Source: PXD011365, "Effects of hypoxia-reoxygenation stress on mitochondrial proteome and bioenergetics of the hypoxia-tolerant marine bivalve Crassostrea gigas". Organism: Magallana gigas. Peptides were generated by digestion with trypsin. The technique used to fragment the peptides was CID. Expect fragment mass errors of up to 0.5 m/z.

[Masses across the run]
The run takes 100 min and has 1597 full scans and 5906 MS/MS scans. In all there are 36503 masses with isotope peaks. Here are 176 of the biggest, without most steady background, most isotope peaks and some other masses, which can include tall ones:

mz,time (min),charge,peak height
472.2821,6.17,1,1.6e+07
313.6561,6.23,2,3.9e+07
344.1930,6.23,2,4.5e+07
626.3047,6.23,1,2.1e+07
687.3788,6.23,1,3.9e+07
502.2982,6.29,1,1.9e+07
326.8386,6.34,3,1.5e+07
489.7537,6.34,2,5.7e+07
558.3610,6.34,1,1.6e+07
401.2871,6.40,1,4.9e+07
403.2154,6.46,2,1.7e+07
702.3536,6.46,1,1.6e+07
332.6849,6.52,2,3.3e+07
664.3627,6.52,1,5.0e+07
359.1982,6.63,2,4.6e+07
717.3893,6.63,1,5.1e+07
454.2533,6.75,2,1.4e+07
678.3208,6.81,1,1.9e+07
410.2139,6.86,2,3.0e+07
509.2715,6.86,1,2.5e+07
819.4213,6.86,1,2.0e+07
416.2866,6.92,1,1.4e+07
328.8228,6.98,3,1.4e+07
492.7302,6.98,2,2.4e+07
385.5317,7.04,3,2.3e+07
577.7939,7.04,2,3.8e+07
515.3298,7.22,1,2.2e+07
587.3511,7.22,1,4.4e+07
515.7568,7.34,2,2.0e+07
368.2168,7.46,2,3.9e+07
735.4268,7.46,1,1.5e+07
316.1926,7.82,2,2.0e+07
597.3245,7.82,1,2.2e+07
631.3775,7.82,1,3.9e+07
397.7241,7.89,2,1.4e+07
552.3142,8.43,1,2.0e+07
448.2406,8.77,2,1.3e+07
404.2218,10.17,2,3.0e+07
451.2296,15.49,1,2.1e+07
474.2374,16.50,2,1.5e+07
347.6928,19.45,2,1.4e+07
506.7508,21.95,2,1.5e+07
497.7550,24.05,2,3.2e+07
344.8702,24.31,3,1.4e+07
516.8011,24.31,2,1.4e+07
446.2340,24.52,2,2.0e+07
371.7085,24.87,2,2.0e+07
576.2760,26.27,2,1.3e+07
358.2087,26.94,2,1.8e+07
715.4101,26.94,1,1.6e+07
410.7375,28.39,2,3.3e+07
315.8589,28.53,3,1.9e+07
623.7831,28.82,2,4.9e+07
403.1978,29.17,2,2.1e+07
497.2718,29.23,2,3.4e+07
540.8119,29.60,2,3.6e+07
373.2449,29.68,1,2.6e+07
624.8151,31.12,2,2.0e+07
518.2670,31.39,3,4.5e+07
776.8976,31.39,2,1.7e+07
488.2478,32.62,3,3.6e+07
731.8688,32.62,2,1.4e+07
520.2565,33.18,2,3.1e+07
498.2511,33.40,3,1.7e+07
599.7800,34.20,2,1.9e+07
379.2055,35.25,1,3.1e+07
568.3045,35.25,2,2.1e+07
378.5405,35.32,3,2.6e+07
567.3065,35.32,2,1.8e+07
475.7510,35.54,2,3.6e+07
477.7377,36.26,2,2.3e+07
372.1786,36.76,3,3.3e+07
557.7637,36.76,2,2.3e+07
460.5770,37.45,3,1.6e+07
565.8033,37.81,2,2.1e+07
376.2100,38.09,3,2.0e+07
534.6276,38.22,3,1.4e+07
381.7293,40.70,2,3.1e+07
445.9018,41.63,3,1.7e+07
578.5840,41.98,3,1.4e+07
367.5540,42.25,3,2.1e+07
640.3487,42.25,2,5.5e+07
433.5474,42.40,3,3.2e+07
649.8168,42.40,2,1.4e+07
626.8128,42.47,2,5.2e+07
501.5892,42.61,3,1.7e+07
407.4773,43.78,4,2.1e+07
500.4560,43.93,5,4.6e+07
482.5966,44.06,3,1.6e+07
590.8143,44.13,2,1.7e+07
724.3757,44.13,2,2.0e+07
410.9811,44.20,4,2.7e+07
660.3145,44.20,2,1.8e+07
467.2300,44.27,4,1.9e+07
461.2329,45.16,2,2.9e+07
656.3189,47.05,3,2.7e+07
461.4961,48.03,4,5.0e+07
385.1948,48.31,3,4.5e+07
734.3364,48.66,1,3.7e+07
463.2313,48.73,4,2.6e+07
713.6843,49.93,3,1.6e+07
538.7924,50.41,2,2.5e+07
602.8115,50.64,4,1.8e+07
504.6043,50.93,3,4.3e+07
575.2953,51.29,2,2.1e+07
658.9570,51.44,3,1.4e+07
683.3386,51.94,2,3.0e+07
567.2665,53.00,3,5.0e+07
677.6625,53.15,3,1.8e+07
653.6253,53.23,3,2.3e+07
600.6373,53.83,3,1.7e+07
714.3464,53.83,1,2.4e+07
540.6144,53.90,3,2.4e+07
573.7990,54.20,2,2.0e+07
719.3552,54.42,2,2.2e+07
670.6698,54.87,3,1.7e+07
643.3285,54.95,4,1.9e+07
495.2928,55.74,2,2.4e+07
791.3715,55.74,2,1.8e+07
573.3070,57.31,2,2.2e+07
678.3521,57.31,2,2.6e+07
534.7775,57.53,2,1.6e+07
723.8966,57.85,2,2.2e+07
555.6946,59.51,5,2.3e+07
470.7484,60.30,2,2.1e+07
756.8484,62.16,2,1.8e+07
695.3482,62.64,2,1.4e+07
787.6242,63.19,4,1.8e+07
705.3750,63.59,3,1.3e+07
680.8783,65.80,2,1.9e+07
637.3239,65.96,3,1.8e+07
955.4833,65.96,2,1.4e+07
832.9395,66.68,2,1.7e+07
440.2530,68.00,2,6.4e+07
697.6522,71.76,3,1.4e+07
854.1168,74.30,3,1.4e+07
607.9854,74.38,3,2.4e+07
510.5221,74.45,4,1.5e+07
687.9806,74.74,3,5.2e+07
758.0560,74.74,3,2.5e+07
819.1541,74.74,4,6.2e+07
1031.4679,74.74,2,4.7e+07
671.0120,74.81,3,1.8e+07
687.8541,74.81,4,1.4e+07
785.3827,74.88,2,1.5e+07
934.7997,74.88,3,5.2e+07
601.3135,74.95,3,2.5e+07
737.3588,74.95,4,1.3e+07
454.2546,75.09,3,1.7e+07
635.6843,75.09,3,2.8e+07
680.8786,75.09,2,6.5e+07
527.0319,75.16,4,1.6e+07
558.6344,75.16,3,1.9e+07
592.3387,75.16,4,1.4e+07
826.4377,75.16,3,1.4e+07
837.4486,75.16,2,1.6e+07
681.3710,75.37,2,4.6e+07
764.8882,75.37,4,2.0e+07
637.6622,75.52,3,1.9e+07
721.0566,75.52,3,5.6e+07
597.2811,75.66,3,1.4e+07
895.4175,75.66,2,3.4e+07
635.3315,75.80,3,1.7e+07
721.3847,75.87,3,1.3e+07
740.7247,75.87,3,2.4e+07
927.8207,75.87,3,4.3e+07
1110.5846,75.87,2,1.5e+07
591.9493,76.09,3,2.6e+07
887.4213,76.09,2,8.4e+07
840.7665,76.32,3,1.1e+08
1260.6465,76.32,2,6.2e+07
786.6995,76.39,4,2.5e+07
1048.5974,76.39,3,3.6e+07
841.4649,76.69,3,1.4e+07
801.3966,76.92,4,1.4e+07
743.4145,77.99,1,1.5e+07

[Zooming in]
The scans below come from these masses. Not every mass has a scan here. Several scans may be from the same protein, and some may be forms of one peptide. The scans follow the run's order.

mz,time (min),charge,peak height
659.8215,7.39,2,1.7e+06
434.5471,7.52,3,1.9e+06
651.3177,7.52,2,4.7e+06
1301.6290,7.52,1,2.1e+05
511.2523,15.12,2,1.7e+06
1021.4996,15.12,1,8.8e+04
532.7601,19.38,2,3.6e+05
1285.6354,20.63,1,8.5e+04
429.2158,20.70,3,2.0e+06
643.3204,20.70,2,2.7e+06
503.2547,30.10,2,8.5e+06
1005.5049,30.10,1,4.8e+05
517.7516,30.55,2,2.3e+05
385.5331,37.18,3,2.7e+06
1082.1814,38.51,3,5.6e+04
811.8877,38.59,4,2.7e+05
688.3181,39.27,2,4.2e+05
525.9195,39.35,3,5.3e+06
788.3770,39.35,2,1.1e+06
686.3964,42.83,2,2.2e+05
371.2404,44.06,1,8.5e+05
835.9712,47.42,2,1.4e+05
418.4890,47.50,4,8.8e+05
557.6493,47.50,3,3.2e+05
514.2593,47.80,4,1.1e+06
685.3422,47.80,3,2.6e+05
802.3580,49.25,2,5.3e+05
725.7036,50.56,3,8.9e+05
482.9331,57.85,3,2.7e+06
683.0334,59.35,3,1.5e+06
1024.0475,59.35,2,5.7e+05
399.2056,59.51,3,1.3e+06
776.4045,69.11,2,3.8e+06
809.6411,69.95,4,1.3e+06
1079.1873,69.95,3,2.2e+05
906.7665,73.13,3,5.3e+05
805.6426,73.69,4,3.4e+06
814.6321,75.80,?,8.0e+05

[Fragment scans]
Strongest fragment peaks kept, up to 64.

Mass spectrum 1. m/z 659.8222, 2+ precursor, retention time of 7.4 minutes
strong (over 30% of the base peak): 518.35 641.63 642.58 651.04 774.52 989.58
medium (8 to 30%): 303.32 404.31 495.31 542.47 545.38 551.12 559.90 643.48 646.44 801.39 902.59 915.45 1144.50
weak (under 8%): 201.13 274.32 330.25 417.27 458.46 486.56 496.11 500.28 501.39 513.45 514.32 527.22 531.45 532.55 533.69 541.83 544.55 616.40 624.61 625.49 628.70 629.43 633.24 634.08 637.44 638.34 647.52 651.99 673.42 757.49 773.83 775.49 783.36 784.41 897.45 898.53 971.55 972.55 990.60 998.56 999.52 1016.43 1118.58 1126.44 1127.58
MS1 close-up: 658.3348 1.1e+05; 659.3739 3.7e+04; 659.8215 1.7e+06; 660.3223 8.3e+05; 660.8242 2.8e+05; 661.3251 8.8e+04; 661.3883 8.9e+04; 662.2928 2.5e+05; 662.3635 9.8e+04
Fragment matches:
* 651.04 = precursor-18^2
* 989.58 = y8
* 774.52 = y6
* 518.35 = y4
* 559.90 = y9^2
* 646.44 = y5
* 404.31 = y3
* 551.12 = y9-18^2
* 801.39 = b7
* 545.38 = b5
* 495.31 = y8^2
* 902.59 = y7
* 1144.50 = b10
* 915.45 = b8
* 303.32 = y2
* 972.55 = y8-17
* 673.42 = b6
* 757.49 = y6-17
* 1016.43 = b9
* 330.25 = b3
* 629.43 = y5-17
* 1118.58 = y9
* 1127.58 = b10-17
* 990.60 = y8+i
* 898.53 = b8-17
* 417.27 = b4
* 501.39 = y4-17
* 201.13 = b2
* 775.49 = y6+i
* 971.55 = y8-18
* 616.40 = y10^2
* 998.56 = b9-18
* 647.52 = y5+i
* 500.28 = y4-18
* 897.45 = b8-18
Top hit: SLESQQQNTQR (almost certain, 99%)

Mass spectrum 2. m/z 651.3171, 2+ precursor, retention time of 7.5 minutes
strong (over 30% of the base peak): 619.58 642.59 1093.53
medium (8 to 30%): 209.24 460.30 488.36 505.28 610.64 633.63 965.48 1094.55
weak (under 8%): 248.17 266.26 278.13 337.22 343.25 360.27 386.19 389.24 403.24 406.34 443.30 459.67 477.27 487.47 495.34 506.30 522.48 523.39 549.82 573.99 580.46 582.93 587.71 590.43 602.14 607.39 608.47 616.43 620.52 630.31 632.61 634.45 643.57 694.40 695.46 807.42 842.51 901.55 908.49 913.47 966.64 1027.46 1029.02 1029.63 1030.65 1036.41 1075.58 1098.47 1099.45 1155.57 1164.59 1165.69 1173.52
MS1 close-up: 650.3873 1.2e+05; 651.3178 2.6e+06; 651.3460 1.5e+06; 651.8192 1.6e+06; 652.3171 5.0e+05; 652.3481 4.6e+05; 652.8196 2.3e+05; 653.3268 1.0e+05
Fragment matches:
* 642.59 = precursor-18^2
* 1093.53 = y12
* 460.30 = y5
* 505.28 = b11-18^2
* 965.48 = y10
* 1094.55 = y12+i
* 209.24 = b2
* 694.40 = y7
* 477.27 = b6-18
* 1164.59 = y13
* 608.47 = b7
* 337.22 = b4
* 248.17 = b3-18
* 807.42 = y8
* 1098.47 = b12
* 582.93 = y13^2
* 1027.46 = b11
* 1165.69 = y13+i
* 389.24 = y4
* 966.64 = y10+i
* 495.34 = b6
* 443.30 = y5-17
* 913.47 = b10
* 1075.58 = y12-18
* 1155.57 = b13
* 1099.45 = b12+i
Top hit: HAGAGTLSM(+15.99)ANAGK (almost certain, 99%)

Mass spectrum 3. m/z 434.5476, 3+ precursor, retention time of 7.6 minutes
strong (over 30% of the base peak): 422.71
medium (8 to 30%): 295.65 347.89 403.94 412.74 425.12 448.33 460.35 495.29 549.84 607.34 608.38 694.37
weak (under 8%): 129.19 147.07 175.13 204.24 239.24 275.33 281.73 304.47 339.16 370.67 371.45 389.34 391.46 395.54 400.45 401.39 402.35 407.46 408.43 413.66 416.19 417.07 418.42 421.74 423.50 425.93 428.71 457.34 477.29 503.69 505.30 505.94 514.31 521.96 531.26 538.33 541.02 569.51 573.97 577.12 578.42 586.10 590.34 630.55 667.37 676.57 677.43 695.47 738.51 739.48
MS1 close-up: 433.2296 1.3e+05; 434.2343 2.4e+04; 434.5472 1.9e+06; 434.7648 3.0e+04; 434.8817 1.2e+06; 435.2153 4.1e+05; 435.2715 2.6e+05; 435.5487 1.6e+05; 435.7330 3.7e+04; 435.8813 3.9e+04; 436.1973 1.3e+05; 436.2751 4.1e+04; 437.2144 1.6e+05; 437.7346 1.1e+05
The same neutral mass as scan 2, in a different charge state and at about the same time. Shared peaks include that scan's b6, b7, y4, y5 and y7.
Fragment matches:
* 347.89 = y7^2
* 694.37 = y7
* 412.74 = b9-18^2
* 460.35 = y5
* 608.38 = b7
* 495.29 = b6
* 607.34 = y6
* 448.33 = b10-18^2
* 549.84 = b12^2
* 389.34 = y4
* 457.34 = b10^2
* 477.29 = b6-18
* 421.74 = b9^2
* 578.42 = b13^2
* 275.33 = y3
* 204.24 = y2
* 514.31 = b11^2
Top hit: HAGAGTLSM(+15.99)ANAGK (almost certain, 99%)

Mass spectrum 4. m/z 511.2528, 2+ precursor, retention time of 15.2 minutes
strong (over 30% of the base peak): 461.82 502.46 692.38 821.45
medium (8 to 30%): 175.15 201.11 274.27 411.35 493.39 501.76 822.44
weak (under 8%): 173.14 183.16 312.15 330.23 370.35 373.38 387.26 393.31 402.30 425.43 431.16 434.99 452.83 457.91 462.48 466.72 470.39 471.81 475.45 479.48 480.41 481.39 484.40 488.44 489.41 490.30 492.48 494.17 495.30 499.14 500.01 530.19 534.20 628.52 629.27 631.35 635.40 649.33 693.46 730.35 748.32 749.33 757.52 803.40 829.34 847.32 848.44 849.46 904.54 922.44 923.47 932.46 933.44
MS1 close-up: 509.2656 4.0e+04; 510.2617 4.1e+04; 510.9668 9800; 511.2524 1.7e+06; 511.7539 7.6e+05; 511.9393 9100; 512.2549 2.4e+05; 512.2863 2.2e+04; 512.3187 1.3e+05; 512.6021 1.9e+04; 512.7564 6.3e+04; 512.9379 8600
Fragment matches:
* 502.46 = precursor-18^2
* 821.45 = y7
* 692.38 = y6
* 461.82 = y8^2
* 411.35 = y7^2
* 274.27 = y2
* 822.44 = y7+i
* 201.11 = b2
* 175.15 = y1
* 488.44 = y4
* 803.40 = y7-18
* 847.32 = b8
* 312.15 = b3-18
* 693.46 = y6+i
* 922.44 = y8
* 173.14 = a2
* 635.40 = y5
* 748.32 = b7
* 373.38 = y3
* 183.16 = b2-18
* 829.34 = b8-18
* 489.41 = y4+i
* 649.33 = b6
* 730.35 = b7-18
* 848.44 = b8+i
* 923.47 = y8+i
* 387.26 = b4
* 749.33 = b7+i
Top hit: VTEGM(+15.99)DVVR (almost certain, 99%)

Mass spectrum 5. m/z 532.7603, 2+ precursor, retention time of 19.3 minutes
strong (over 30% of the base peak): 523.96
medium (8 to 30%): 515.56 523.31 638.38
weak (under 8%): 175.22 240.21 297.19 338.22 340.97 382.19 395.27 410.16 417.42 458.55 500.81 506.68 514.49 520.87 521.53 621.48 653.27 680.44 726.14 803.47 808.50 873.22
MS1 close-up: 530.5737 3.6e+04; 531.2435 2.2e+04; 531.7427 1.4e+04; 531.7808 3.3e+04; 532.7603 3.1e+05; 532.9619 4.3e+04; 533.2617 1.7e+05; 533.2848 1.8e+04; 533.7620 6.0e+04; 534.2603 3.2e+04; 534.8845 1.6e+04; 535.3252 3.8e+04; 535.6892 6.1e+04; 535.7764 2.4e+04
Fragment matches:
* 523.96 = precursor-18^2
* 638.38 = y5
* 523.31 = b5-18
* 808.50 = y7
* 395.27 = y3
* 653.27 = b6-17
* 410.16 = b4-17
* 297.19 = b3-17
* 175.22 = y1
* 240.21 = b2-17
* 338.22 = y2
Top hit: QQGLNEGYR (almost certain, 99%)

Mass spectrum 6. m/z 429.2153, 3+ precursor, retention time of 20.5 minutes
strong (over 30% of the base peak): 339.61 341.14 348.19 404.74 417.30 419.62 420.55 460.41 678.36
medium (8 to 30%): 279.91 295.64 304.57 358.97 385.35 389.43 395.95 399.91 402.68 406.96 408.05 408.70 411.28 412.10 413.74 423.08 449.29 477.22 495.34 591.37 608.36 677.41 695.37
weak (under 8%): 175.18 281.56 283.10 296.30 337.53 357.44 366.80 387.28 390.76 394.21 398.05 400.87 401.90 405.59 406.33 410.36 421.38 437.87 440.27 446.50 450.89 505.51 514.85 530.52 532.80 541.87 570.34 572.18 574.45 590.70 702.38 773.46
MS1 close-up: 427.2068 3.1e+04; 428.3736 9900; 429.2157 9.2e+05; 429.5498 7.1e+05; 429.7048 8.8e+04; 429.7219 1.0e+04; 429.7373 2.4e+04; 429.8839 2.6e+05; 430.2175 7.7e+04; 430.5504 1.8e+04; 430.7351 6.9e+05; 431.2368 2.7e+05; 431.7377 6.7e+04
Compared with scan 2, the neutral mass is about 16.00 Da lighter. Recurring here: scan 2's b6, b7, y4 and y5. Moved by the same mass: scan 2's y7 to 678.36.
Fragment matches:
* 460.41 = y5
* 404.74 = b9-18^2
* 339.61 = y7^2
* 678.36 = y7
* 348.19 = b8^2
* 413.74 = b9^2
* 608.36 = b7
* 591.37 = y6
* 495.34 = b6
* 449.29 = b10^2
* 389.43 = y4
* 477.22 = b6-18
* 695.37 = b8
* 677.41 = b8-18
* 570.34 = b13^2
* 394.21 = b5
* 773.46 = y8-18
* 541.87 = b12^2
Top hit: HAGAGTLSMANAGK (almost certain, 99%)

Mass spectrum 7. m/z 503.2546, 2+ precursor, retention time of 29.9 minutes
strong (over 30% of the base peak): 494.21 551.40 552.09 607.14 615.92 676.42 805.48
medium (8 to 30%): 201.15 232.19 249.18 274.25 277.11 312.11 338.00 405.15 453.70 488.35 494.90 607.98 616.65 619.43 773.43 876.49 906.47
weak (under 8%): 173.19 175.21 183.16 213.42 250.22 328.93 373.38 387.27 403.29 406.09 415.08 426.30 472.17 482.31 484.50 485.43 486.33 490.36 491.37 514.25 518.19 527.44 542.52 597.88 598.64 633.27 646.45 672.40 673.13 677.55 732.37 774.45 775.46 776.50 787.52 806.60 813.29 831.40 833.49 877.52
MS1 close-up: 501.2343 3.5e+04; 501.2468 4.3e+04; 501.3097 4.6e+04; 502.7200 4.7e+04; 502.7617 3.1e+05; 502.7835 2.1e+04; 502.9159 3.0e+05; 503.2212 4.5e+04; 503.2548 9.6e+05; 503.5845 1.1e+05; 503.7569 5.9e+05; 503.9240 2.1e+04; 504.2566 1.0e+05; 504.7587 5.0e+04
Against scan 4, this peptide measures about 16.00 Da lighter. Recurring here: that scan's b2, b4, y1, y2, y3 and y4. Moved by the same mass: scan 4's b6 to 633.27, b7 to 732.37, b8 to 831.40, y5 to 619.43, y6 to 676.42.
Fragment matches:
* 805.48 = y7
* 494.21 = precursor-18^2
* 676.42 = y6
* 488.35 = y4
* 201.15 = b2
* 453.70 = y8^2
* 274.25 = y2
* 906.47 = y8
* 312.11 = b3-18
* 619.43 = y5
* 403.29 = y7^2
* 173.19 = a2
* 373.38 = y3
* 787.52 = y7-18
* 175.21 = y1
* 831.40 = b8
* 806.60 = y7+i
* 183.16 = b2-18
* 518.19 = b5
* 633.27 = b6
* 387.27 = b4
* 677.55 = y6+i
* 732.37 = b7
Top hit: VTEGMDVVR (almost certain, 99%)

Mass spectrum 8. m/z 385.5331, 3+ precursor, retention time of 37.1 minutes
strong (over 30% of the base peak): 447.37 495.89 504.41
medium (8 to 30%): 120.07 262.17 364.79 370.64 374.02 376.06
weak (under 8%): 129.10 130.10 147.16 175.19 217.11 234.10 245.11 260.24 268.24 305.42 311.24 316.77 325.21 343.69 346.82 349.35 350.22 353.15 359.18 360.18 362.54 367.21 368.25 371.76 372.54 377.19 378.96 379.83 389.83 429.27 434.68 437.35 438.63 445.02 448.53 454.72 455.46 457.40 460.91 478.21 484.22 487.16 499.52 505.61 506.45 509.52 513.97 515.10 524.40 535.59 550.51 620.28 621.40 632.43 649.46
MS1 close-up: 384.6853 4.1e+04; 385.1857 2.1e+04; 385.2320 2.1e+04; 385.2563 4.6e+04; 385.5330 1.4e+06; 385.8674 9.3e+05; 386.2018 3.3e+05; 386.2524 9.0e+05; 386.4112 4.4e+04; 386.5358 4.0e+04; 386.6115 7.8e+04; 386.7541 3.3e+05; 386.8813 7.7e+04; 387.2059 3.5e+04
Fragment matches:
* 447.37 = y7^2
* 504.41 = y8^2
* 120.07 = imm. F
* 262.17 = b2
* 325.21 = y5^2
* 260.24 = y2
* 360.18 = b3-17
* 389.83 = y6^2
* 359.18 = b3-18
Top hit: FNDENFKLK (almost certain, 99%)

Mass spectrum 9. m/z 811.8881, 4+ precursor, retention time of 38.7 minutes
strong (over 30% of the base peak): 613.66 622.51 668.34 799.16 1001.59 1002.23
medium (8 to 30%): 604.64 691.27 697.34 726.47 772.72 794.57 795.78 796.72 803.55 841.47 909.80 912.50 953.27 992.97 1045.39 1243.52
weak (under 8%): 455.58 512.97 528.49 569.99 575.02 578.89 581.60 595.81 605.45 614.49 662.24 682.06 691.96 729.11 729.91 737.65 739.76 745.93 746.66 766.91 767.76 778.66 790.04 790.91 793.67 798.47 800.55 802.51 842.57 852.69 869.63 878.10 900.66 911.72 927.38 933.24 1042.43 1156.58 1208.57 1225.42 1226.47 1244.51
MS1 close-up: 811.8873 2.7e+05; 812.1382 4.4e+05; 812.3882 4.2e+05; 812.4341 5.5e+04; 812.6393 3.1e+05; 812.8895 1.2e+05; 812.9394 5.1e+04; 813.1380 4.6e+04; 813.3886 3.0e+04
Fragment matches:
* 668.34 = y19^3
* 1001.59 = y19^2
* 622.51 = b11^2
* 726.47 = y7-18
* 795.78 = y15^2
* 1243.52 = b11
* 841.47 = y8
* 1045.39 = y20^2
* 697.34 = b6
* 909.80 = y17^2
* 953.27 = y18^2
* 912.50 = y9
* 1226.47 = b11-17
* 852.69 = y16^2
* 1244.51 = b11+i
* 1156.58 = b10
* 878.10 = b16^2
* 842.57 = y8+i
* 927.38 = b8
* 1042.43 = b9
Top hit: QIRDSPDDDNSPSNNVQTIHVAPTDNAAPR (almost certain, 99%)

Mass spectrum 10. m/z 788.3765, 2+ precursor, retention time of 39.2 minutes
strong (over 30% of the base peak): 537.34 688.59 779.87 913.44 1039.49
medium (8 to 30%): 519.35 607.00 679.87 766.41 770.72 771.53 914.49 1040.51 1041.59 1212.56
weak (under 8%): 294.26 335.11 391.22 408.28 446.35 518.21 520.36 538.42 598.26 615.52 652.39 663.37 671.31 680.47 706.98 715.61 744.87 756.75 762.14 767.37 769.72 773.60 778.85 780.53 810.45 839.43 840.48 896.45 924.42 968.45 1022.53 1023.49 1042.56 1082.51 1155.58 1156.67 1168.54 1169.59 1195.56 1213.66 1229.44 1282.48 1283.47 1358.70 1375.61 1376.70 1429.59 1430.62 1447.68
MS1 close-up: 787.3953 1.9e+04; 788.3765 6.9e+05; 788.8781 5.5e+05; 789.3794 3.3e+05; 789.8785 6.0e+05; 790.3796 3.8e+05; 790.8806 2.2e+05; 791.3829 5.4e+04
Fragment matches:
* 688.59 = y11^2
* 913.44 = y7
* 1039.49 = b9
* 537.34 = y4
* 766.41 = y6
* 1040.51 = b9+i
* 607.00 = y10^2
* 519.35 = y4-18
* 1212.56 = y10
* 914.49 = y7+i
* 408.28 = y3
* 1375.61 = y11
* 1213.66 = y10+i
* 1168.54 = b10
* 652.39 = y5
* 1429.59 = b12
* 810.45 = b7
* 1376.70 = y11+i
* 1282.48 = b11
* 538.42 = y4+i
* 1022.53 = b9-17
* 924.42 = b8
* 1155.58 = y9
* 1195.56 = y10-17
* 294.26 = y2
* 767.37 = y6+i
* 1430.62 = b12+i
* 1358.70 = y11-17
* 744.87 = y12^2
* 1169.59 = b10+i
* 1283.47 = b11+i
* 391.22 = y3-17
* 518.21 = b5-17
* 663.37 = b6
* 1156.67 = y9+i
Top hit: SIYGNKFNDENFK (almost certain, 99%)

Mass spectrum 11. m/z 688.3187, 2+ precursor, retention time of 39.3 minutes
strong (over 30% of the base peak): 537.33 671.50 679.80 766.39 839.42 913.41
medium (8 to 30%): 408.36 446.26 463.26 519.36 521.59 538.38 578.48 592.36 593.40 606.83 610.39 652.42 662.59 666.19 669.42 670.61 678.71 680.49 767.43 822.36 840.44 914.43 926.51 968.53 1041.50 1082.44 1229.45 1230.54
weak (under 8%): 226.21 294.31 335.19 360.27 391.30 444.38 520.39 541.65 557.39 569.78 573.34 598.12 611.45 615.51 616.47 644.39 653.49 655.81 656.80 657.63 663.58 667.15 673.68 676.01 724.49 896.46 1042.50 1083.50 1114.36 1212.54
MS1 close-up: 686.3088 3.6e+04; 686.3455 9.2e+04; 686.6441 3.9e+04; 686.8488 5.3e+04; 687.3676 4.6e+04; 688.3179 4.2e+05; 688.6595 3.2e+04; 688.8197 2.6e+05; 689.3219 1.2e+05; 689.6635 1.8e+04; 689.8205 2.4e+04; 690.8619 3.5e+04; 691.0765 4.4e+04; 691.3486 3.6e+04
Relative to scan 10, this peptide measures about 200.12 Da lighter. Recurring here: that scan's y2, y3, y4, y5, y6 and y7. Shifted by that mass: scan 10's b6 to 463.26 (b4 here), b7 to 610.39 (b5 here), b8 to 724.49 (b6 here), b9 to 839.42 (b7 here), b10 to 968.53 (b8 here).
Fragment matches:
* 679.80 = precursor-18^2
* 913.41 = y7
* 537.33 = y4
* 839.42 = b7
* 766.39 = y6
* 914.43 = y7+i
* 840.44 = b7+i
* 578.48 = y9^2
* 519.36 = y4-18
* 610.39 = b5
* 1229.45 = b10
* 521.59 = y8^2
* 767.43 = y6+i
* 968.53 = b8
* 593.40 = b5-17
* 652.42 = y5
* 446.26 = b4-17
* 538.38 = y4+i
* 1082.44 = b9
* 463.26 = b4
* 408.36 = y3
* 822.36 = b7-17
* 592.36 = b5-18
* 1041.50 = y8
* 1230.54 = b10+i
* 724.49 = b6
* 896.46 = y7-17
* 335.19 = b3
* 294.31 = y2
* 391.30 = y3-17
* 611.45 = b5+i
* 1042.50 = y8+i
* 1083.50 = b9+i
Top hit: YGNKFNDENFK (almost certain, 99%)

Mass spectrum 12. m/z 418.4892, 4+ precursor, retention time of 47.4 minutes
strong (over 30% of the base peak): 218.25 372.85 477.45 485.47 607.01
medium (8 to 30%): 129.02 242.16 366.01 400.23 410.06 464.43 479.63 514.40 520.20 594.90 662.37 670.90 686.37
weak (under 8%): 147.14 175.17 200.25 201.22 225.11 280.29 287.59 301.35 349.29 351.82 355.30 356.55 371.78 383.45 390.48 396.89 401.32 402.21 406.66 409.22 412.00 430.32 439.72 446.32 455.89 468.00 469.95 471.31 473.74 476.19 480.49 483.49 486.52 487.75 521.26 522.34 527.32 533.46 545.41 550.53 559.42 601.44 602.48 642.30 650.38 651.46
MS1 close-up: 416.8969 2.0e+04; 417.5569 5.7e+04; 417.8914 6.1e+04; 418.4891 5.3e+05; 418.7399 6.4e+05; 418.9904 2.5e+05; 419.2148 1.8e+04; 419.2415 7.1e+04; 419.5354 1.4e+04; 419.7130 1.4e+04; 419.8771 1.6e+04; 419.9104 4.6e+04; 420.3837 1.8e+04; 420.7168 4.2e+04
Fragment matches:
* 485.47 = b13^3
* 477.45 = y13^3
* 218.25 = y2
* 372.85 = y7^2
* 464.43 = b8^2
* 520.20 = y14^3
* 242.16 = b2
* 129.02 = y1-18
* 594.90 = y11^2
* 559.42 = y5
* 446.32 = y4
* 355.30 = b3
* 147.14 = y1
Top hit: LQIKVDDDGKIIDAK (almost certain, 99%)

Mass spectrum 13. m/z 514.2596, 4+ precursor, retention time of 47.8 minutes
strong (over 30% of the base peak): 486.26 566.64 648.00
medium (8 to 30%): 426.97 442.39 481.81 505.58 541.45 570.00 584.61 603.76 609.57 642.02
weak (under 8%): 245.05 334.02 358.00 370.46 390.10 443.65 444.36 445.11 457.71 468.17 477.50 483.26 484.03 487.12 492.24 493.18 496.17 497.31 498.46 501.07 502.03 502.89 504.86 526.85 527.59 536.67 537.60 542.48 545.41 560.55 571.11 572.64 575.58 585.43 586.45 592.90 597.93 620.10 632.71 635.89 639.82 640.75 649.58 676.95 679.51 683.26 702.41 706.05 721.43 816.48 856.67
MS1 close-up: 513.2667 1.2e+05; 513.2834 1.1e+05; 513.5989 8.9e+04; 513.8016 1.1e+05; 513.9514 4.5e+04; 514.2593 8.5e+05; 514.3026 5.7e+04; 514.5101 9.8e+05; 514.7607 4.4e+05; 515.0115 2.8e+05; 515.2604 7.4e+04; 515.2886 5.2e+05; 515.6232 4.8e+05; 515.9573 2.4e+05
Fragment matches:
* 648.00 = y17^3
* 566.64 = y15^3
* 584.61 = y10^2
* 426.97 = y7^2 or b4-18
* 609.57 = y16^3
* 526.85 = y9^2
* 816.48 = b7
Top hit: (+42.01)-ADESKENADSLIADIHKR (almost certain, 99%)

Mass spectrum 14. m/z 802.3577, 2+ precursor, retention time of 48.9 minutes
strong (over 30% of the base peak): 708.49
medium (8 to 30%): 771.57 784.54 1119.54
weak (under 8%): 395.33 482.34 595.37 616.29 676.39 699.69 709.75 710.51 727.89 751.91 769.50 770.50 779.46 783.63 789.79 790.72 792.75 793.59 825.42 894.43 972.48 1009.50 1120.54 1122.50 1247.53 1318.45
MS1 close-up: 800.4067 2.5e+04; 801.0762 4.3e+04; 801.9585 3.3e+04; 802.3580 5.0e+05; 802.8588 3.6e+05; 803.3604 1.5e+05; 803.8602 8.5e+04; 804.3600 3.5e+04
Fragment matches:
* 708.49 = y12^2
* 1119.54 = y9
* 482.34 = y4
* 972.48 = y8
* 710.51 = y6
* 1247.53 = y10
* 825.42 = y7
* 595.37 = y5
* 395.33 = y3
* 1122.50 = b10
* 1120.54 = y9+i
* 779.46 = b7
* 894.43 = b8
* 1009.50 = b9
Top hit: TSPAQFM(+15.99)DDISGYR (almost certain, 99%)

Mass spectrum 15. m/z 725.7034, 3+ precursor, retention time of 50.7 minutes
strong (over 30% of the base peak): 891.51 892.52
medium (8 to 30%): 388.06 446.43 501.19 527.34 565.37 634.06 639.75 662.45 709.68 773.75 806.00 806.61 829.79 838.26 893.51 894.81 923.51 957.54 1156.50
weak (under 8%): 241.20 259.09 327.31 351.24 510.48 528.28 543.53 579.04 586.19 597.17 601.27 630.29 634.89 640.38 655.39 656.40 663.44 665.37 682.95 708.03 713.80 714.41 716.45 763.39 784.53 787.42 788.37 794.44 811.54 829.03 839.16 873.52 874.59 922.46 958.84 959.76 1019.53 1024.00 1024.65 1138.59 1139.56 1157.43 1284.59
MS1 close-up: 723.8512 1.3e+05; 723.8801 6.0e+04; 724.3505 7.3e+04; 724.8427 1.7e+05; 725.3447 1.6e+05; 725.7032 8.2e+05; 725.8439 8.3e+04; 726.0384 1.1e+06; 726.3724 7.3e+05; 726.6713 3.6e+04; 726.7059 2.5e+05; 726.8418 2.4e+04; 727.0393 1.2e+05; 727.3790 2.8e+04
Fragment matches:
* 891.51 = y9
* 892.52 = y9+i
* 838.26 = y16^2
* 773.75 = y15^2
* 709.68 = y14^2
* 894.81 = y17^2
* 1156.50 = b10
* 388.06 = b3
* 639.75 = y18^3
* 662.45 = y6-18
* 565.37 = y5
* 806.00 = b15^2
* 501.19 = b4
* 446.43 = y9^2 or y4-18
* 634.06 = b11-18^2 or y18-18^3
* 957.54 = b8
* 259.09 = b2
* 873.52 = y9-18
* 1284.59 = b11
* 351.24 = y3
* 1157.43 = b10+i
* 1019.53 = y10
* 579.04 = b10^2
* 630.29 = b5
* 794.44 = y8
* 874.59 = y9-18+i
* 1138.59 = b10-18
Top hit: (+42.01)-SEEIEKAQQAKPGGDTIFGK (almost certain, 99%)

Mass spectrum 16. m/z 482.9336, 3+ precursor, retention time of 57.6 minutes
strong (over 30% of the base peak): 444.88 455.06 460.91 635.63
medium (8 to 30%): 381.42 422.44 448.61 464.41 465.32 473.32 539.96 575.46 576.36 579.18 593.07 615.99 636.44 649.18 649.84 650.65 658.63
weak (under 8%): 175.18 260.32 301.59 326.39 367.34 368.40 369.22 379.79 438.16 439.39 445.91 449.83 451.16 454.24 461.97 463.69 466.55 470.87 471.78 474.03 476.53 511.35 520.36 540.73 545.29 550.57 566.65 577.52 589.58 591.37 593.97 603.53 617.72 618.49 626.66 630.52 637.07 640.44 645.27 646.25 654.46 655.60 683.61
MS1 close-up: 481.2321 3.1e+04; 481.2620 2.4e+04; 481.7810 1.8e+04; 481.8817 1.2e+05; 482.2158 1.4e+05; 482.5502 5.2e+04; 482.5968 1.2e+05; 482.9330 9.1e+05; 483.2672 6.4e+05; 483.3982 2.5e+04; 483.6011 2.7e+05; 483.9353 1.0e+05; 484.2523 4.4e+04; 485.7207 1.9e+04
Fragment matches:
* 455.06 = b4
* 260.32 = y2
Top hit: HMVSIFRTQSLK (more likely than not, 65%)

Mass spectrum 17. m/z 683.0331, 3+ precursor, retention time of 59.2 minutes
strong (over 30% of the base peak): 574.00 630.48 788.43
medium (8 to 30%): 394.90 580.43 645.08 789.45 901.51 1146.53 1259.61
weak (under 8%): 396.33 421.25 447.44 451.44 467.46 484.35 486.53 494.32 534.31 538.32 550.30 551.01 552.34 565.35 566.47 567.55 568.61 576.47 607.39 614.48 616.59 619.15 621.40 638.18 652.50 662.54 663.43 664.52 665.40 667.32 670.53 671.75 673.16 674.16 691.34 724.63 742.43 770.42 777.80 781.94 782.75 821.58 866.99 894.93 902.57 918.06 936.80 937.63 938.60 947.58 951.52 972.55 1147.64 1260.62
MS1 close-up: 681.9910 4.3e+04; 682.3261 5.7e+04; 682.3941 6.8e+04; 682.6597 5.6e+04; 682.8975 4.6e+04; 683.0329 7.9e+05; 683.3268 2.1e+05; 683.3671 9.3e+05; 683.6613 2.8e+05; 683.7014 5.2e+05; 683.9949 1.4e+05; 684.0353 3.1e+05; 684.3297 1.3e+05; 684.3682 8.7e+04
Fragment matches:
* 788.43 = y7
* 630.48 = b12^2
* 574.00 = b11^2
* 394.90 = y7^2
* 789.45 = y7+i
* 1146.53 = b11
* 901.51 = y8
* 1259.61 = b12
* 902.57 = y8+i
* 551.01 = y10^2
* 972.55 = y9
* 484.35 = b4
* 1147.64 = b11+i
* 576.47 = y5
* 947.58 = b9
* 1260.62 = b12+i
* 770.42 = y7-18
* 691.34 = y6
* 447.44 = y4
Top hit: LLQEPVPGIQALPDESNAR (almost certain, 99%)

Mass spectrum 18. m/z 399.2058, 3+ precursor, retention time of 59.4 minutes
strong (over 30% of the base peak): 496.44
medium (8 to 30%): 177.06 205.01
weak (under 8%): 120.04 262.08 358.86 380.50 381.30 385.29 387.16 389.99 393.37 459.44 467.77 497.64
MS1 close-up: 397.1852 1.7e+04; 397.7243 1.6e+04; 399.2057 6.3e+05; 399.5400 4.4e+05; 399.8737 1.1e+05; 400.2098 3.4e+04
Fragment matches:
* 496.44 = y9^2
* 177.06 = a2
* 205.01 = b2
* 120.04 = imm. F
* 467.77 = y8^2
* 385.29 = y7-18^2
* 380.50 = y10^3
* 358.86 = y6^2
* 393.37 = precursor-18^3
* 262.08 = b3
Top hit: GFGFAGSLFHR (highly likely, 90%)

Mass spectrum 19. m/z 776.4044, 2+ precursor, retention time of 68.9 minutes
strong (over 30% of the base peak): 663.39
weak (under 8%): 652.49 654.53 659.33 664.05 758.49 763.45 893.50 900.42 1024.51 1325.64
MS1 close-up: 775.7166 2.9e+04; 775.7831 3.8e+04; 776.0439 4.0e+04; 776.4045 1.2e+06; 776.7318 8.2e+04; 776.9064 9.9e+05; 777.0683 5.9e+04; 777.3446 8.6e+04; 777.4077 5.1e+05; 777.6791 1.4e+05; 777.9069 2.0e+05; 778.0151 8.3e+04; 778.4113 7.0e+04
Fragment matches:
* 663.39 = y12^2
* 1325.64 = y12
* 652.49 = y6
* 900.42 = b8
* 659.33 = b6
* 893.50 = y8
* 1024.51 = y9
Top hit: IIPGFMIQGGDFTR (highly likely, 90%)

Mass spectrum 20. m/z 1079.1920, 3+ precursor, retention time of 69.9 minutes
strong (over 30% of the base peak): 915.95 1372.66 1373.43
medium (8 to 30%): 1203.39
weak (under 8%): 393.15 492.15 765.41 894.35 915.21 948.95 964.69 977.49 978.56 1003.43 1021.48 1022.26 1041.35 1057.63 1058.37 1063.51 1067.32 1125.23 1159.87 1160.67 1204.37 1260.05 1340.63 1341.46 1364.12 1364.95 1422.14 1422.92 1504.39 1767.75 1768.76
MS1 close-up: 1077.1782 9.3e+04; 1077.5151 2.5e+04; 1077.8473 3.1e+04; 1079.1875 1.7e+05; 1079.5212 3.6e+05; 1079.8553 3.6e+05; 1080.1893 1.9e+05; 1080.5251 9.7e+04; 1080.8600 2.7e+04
Fragment matches:
* 1372.66 = y23^2
* 1203.39 = y20^2
* 977.49 = y8
* 1260.05 = y21^2
* 393.15 = b3
* 1159.87 = y19^2
* 492.15 = b4
* 1021.48 = y17^2
* 978.56 = y8+i
* 765.41 = y6
Top hit: DNYVPEISYIDQHDIIEVDPDTKEM(+15.99)LK (highly likely, 90%)

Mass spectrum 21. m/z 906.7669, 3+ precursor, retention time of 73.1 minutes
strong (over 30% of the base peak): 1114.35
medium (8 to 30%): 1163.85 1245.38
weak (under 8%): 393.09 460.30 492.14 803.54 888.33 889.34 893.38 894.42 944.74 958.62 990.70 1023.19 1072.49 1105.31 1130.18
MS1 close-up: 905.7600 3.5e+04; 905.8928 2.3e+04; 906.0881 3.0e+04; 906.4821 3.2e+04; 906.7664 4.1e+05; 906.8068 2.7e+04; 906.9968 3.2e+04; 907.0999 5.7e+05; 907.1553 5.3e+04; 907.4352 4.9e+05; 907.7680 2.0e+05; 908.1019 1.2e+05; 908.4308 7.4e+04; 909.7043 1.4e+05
Relative to scan 20, the neutral mass is about 517.28 Da lighter. Shared peaks include scan 20's b3 and b4. Shifted by that mass, divided by the ion's charge: scan 20's y20^2 to 944.74 (y16^2 here), y23^2 to 1114.35 (y19^2 here).
Fragment matches:
* 1114.35 = y19^2
* 1163.85 = y20^2
* 1245.38 = y21^2
* 492.14 = b4
* 393.09 = b3
* 944.74 = y16^2
Top hit: DNYVPEISYIDQHDIIEVDPDTK (highly likely, 90%)

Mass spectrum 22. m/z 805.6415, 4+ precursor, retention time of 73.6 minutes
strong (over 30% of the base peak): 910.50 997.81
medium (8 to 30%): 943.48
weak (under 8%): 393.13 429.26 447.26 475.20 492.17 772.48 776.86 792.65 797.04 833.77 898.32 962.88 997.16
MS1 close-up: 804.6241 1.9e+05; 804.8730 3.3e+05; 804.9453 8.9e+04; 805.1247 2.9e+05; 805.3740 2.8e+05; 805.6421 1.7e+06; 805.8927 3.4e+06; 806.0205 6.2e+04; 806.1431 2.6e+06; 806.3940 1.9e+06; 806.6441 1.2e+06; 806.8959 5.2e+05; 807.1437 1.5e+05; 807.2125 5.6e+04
Fragment matches:
* 910.50 = y23^3
* 997.81 = y25^3
* 943.48 = y8-18 or y24^3
* 393.13 = b3
* 492.17 = b4
* 797.04 = y20^3
Top hit: DNYVPEISYIDQHDIIEVDPDTKEMLK (about even, 60%)

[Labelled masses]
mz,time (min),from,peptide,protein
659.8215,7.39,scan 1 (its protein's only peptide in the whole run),SLESQQQNTQR,60S ribosomal protein L13 (K1Q6G5) (rests on one peptide)
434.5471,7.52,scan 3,HAGAGTLSM(+15.99)ANAGK,Peptidyl-prolyl cis-trans isomerase (A0A8W8MNT9)
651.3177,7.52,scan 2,HAGAGTLSM(+15.99)ANAGK,Peptidyl-prolyl cis-trans isomerase (A0A8W8MNT9)
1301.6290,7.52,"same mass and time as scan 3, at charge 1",HAGAGTLSM(+15.99)ANAGK,Peptidyl-prolyl cis-trans isomerase (A0A8W8MNT9)
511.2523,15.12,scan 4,VTEGM(+15.99)DVVR,Peptidyl-prolyl cis-trans isomerase (A0A8W8MNT9)
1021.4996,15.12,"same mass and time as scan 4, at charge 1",VTEGM(+15.99)DVVR,Peptidyl-prolyl cis-trans isomerase (A0A8W8MNT9)
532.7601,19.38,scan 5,QQGLNEGYR,HIT domain-containing protein (A0A8W8NRD0)
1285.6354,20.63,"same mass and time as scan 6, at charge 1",HAGAGTLSMANAGK,Peptidyl-prolyl cis-trans isomerase (A0A8W8MNT9)
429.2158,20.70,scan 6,HAGAGTLSMANAGK,Peptidyl-prolyl cis-trans isomerase (A0A8W8MNT9)
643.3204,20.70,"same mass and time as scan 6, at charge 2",HAGAGTLSMANAGK,Peptidyl-prolyl cis-trans isomerase (A0A8W8MNT9)
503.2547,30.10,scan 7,VTEGMDVVR,Peptidyl-prolyl cis-trans isomerase (A0A8W8MNT9)
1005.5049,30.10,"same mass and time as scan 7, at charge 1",VTEGMDVVR,Peptidyl-prolyl cis-trans isomerase (A0A8W8MNT9)
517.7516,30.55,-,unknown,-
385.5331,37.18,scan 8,FNDENFKLK,Peptidyl-prolyl cis-trans isomerase (A0A8W8MNT9)
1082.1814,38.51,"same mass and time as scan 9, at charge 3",QIRDSPDDDNSPSNNVQTIHVAPTDNAAPR,Ras-related protein Rab-11A (A0A8W8P296)
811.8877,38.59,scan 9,QIRDSPDDDNSPSNNVQTIHVAPTDNAAPR,Ras-related protein Rab-11A (A0A8W8P296)
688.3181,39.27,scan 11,YGNKFNDENFK,Peptidyl-prolyl cis-trans isomerase (A0A8W8MNT9)
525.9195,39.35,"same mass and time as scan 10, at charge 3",SIYGNKFNDENFK,Peptidyl-prolyl cis-trans isomerase (A0A8W8MNT9)
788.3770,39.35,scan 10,SIYGNKFNDENFK,Peptidyl-prolyl cis-trans isomerase (A0A8W8MNT9)
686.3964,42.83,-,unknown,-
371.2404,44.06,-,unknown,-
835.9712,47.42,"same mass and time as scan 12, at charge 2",LQIKVDDDGKIIDAK,Iron-sulfur cluster assembly enzyme ISCU (K1R4F0)
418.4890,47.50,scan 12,LQIKVDDDGKIIDAK,Iron-sulfur cluster assembly enzyme ISCU (K1R4F0)
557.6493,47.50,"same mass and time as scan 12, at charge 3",LQIKVDDDGKIIDAK,Iron-sulfur cluster assembly enzyme ISCU (K1R4F0)
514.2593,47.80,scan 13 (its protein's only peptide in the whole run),(+42.01)-ADESKENADSLIADIHKR,EF-hand calcium-binding domain-containing protein 2 (K1RM65) (rests on one peptide)
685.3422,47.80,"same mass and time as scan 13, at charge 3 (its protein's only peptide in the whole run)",(+42.01)-ADESKENADSLIADIHKR,EF-hand calcium-binding domain-containing protein 2 (K1RM65) (rests on one peptide)
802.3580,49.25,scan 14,TSPAQFM(+15.99)DDISGYR,Complement C1q tumor necrosis factor-related protein 3 (K1Q2A5)
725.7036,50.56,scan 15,(+42.01)-SEEIEKAQQAKPGGDTIFGK,HIT domain-containing protein (A0A8W8NRD0)
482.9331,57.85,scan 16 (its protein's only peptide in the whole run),HMVSIFRTQSLK (uncertain),"Mpv17-like protein 2 (K1PBS3), if the peptide is right (rests on one peptide)"
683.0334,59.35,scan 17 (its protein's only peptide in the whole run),LLQEPVPGIQALPDESNAR,Ubiquitin-conjugating enzyme E2 N (K1Q7E4) (rests on one peptide)
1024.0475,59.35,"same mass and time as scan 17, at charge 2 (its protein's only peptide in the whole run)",LLQEPVPGIQALPDESNAR,Ubiquitin-conjugating enzyme E2 N (K1Q7E4) (rests on one peptide)
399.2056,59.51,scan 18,GFGFAGSLFHR,Peptidyl-prolyl cis-trans isomerase (A0A8W8MNT9)
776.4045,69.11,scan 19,IIPGFMIQGGDFTR,Peptidyl-prolyl cis-trans isomerase (A0A8W8MNT9)
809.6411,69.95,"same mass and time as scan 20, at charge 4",DNYVPEISYIDQHDIIEVDPDTKEM(+15.99)LK,Small ribosomal subunit protein eS17 (K1QGB4)
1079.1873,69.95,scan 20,DNYVPEISYIDQHDIIEVDPDTKEM(+15.99)LK,Small ribosomal subunit protein eS17 (K1QGB4)
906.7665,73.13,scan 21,DNYVPEISYIDQHDIIEVDPDTK,Small ribosomal subunit protein eS17 (K1QGB4)
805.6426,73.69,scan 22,DNYVPEISYIDQHDIIEVDPDTKEMLK (uncertain),"Small ribosomal subunit protein eS17 (K1QGB4), if the peptide is right"
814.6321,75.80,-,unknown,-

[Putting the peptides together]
- Scans 2, 3, 4, 6, 7, 8, 10, 11, 18 and 19: 7 peptides of Peptidyl-prolyl cis-trans isomerase (A0A8W8MNT9, Magallana gigas). These scans cover residues 45-69, 77-105 and 132-140 of its 165 residues.
- Scans 5 and 15: 2 peptides of HIT domain-containing protein (A0A8W8NRD0, Magallana gigas). These scans cover residues 2-21 and 87-95 of its 126 residues.
- Scans 20 and 21: 2 peptides of Small ribosomal subunit protein eS17 (CGI_10005808, K1QGB4, Magallana gigas). These scans cover residues 86-112 of its 139 residues. Scan 22 may belong here too.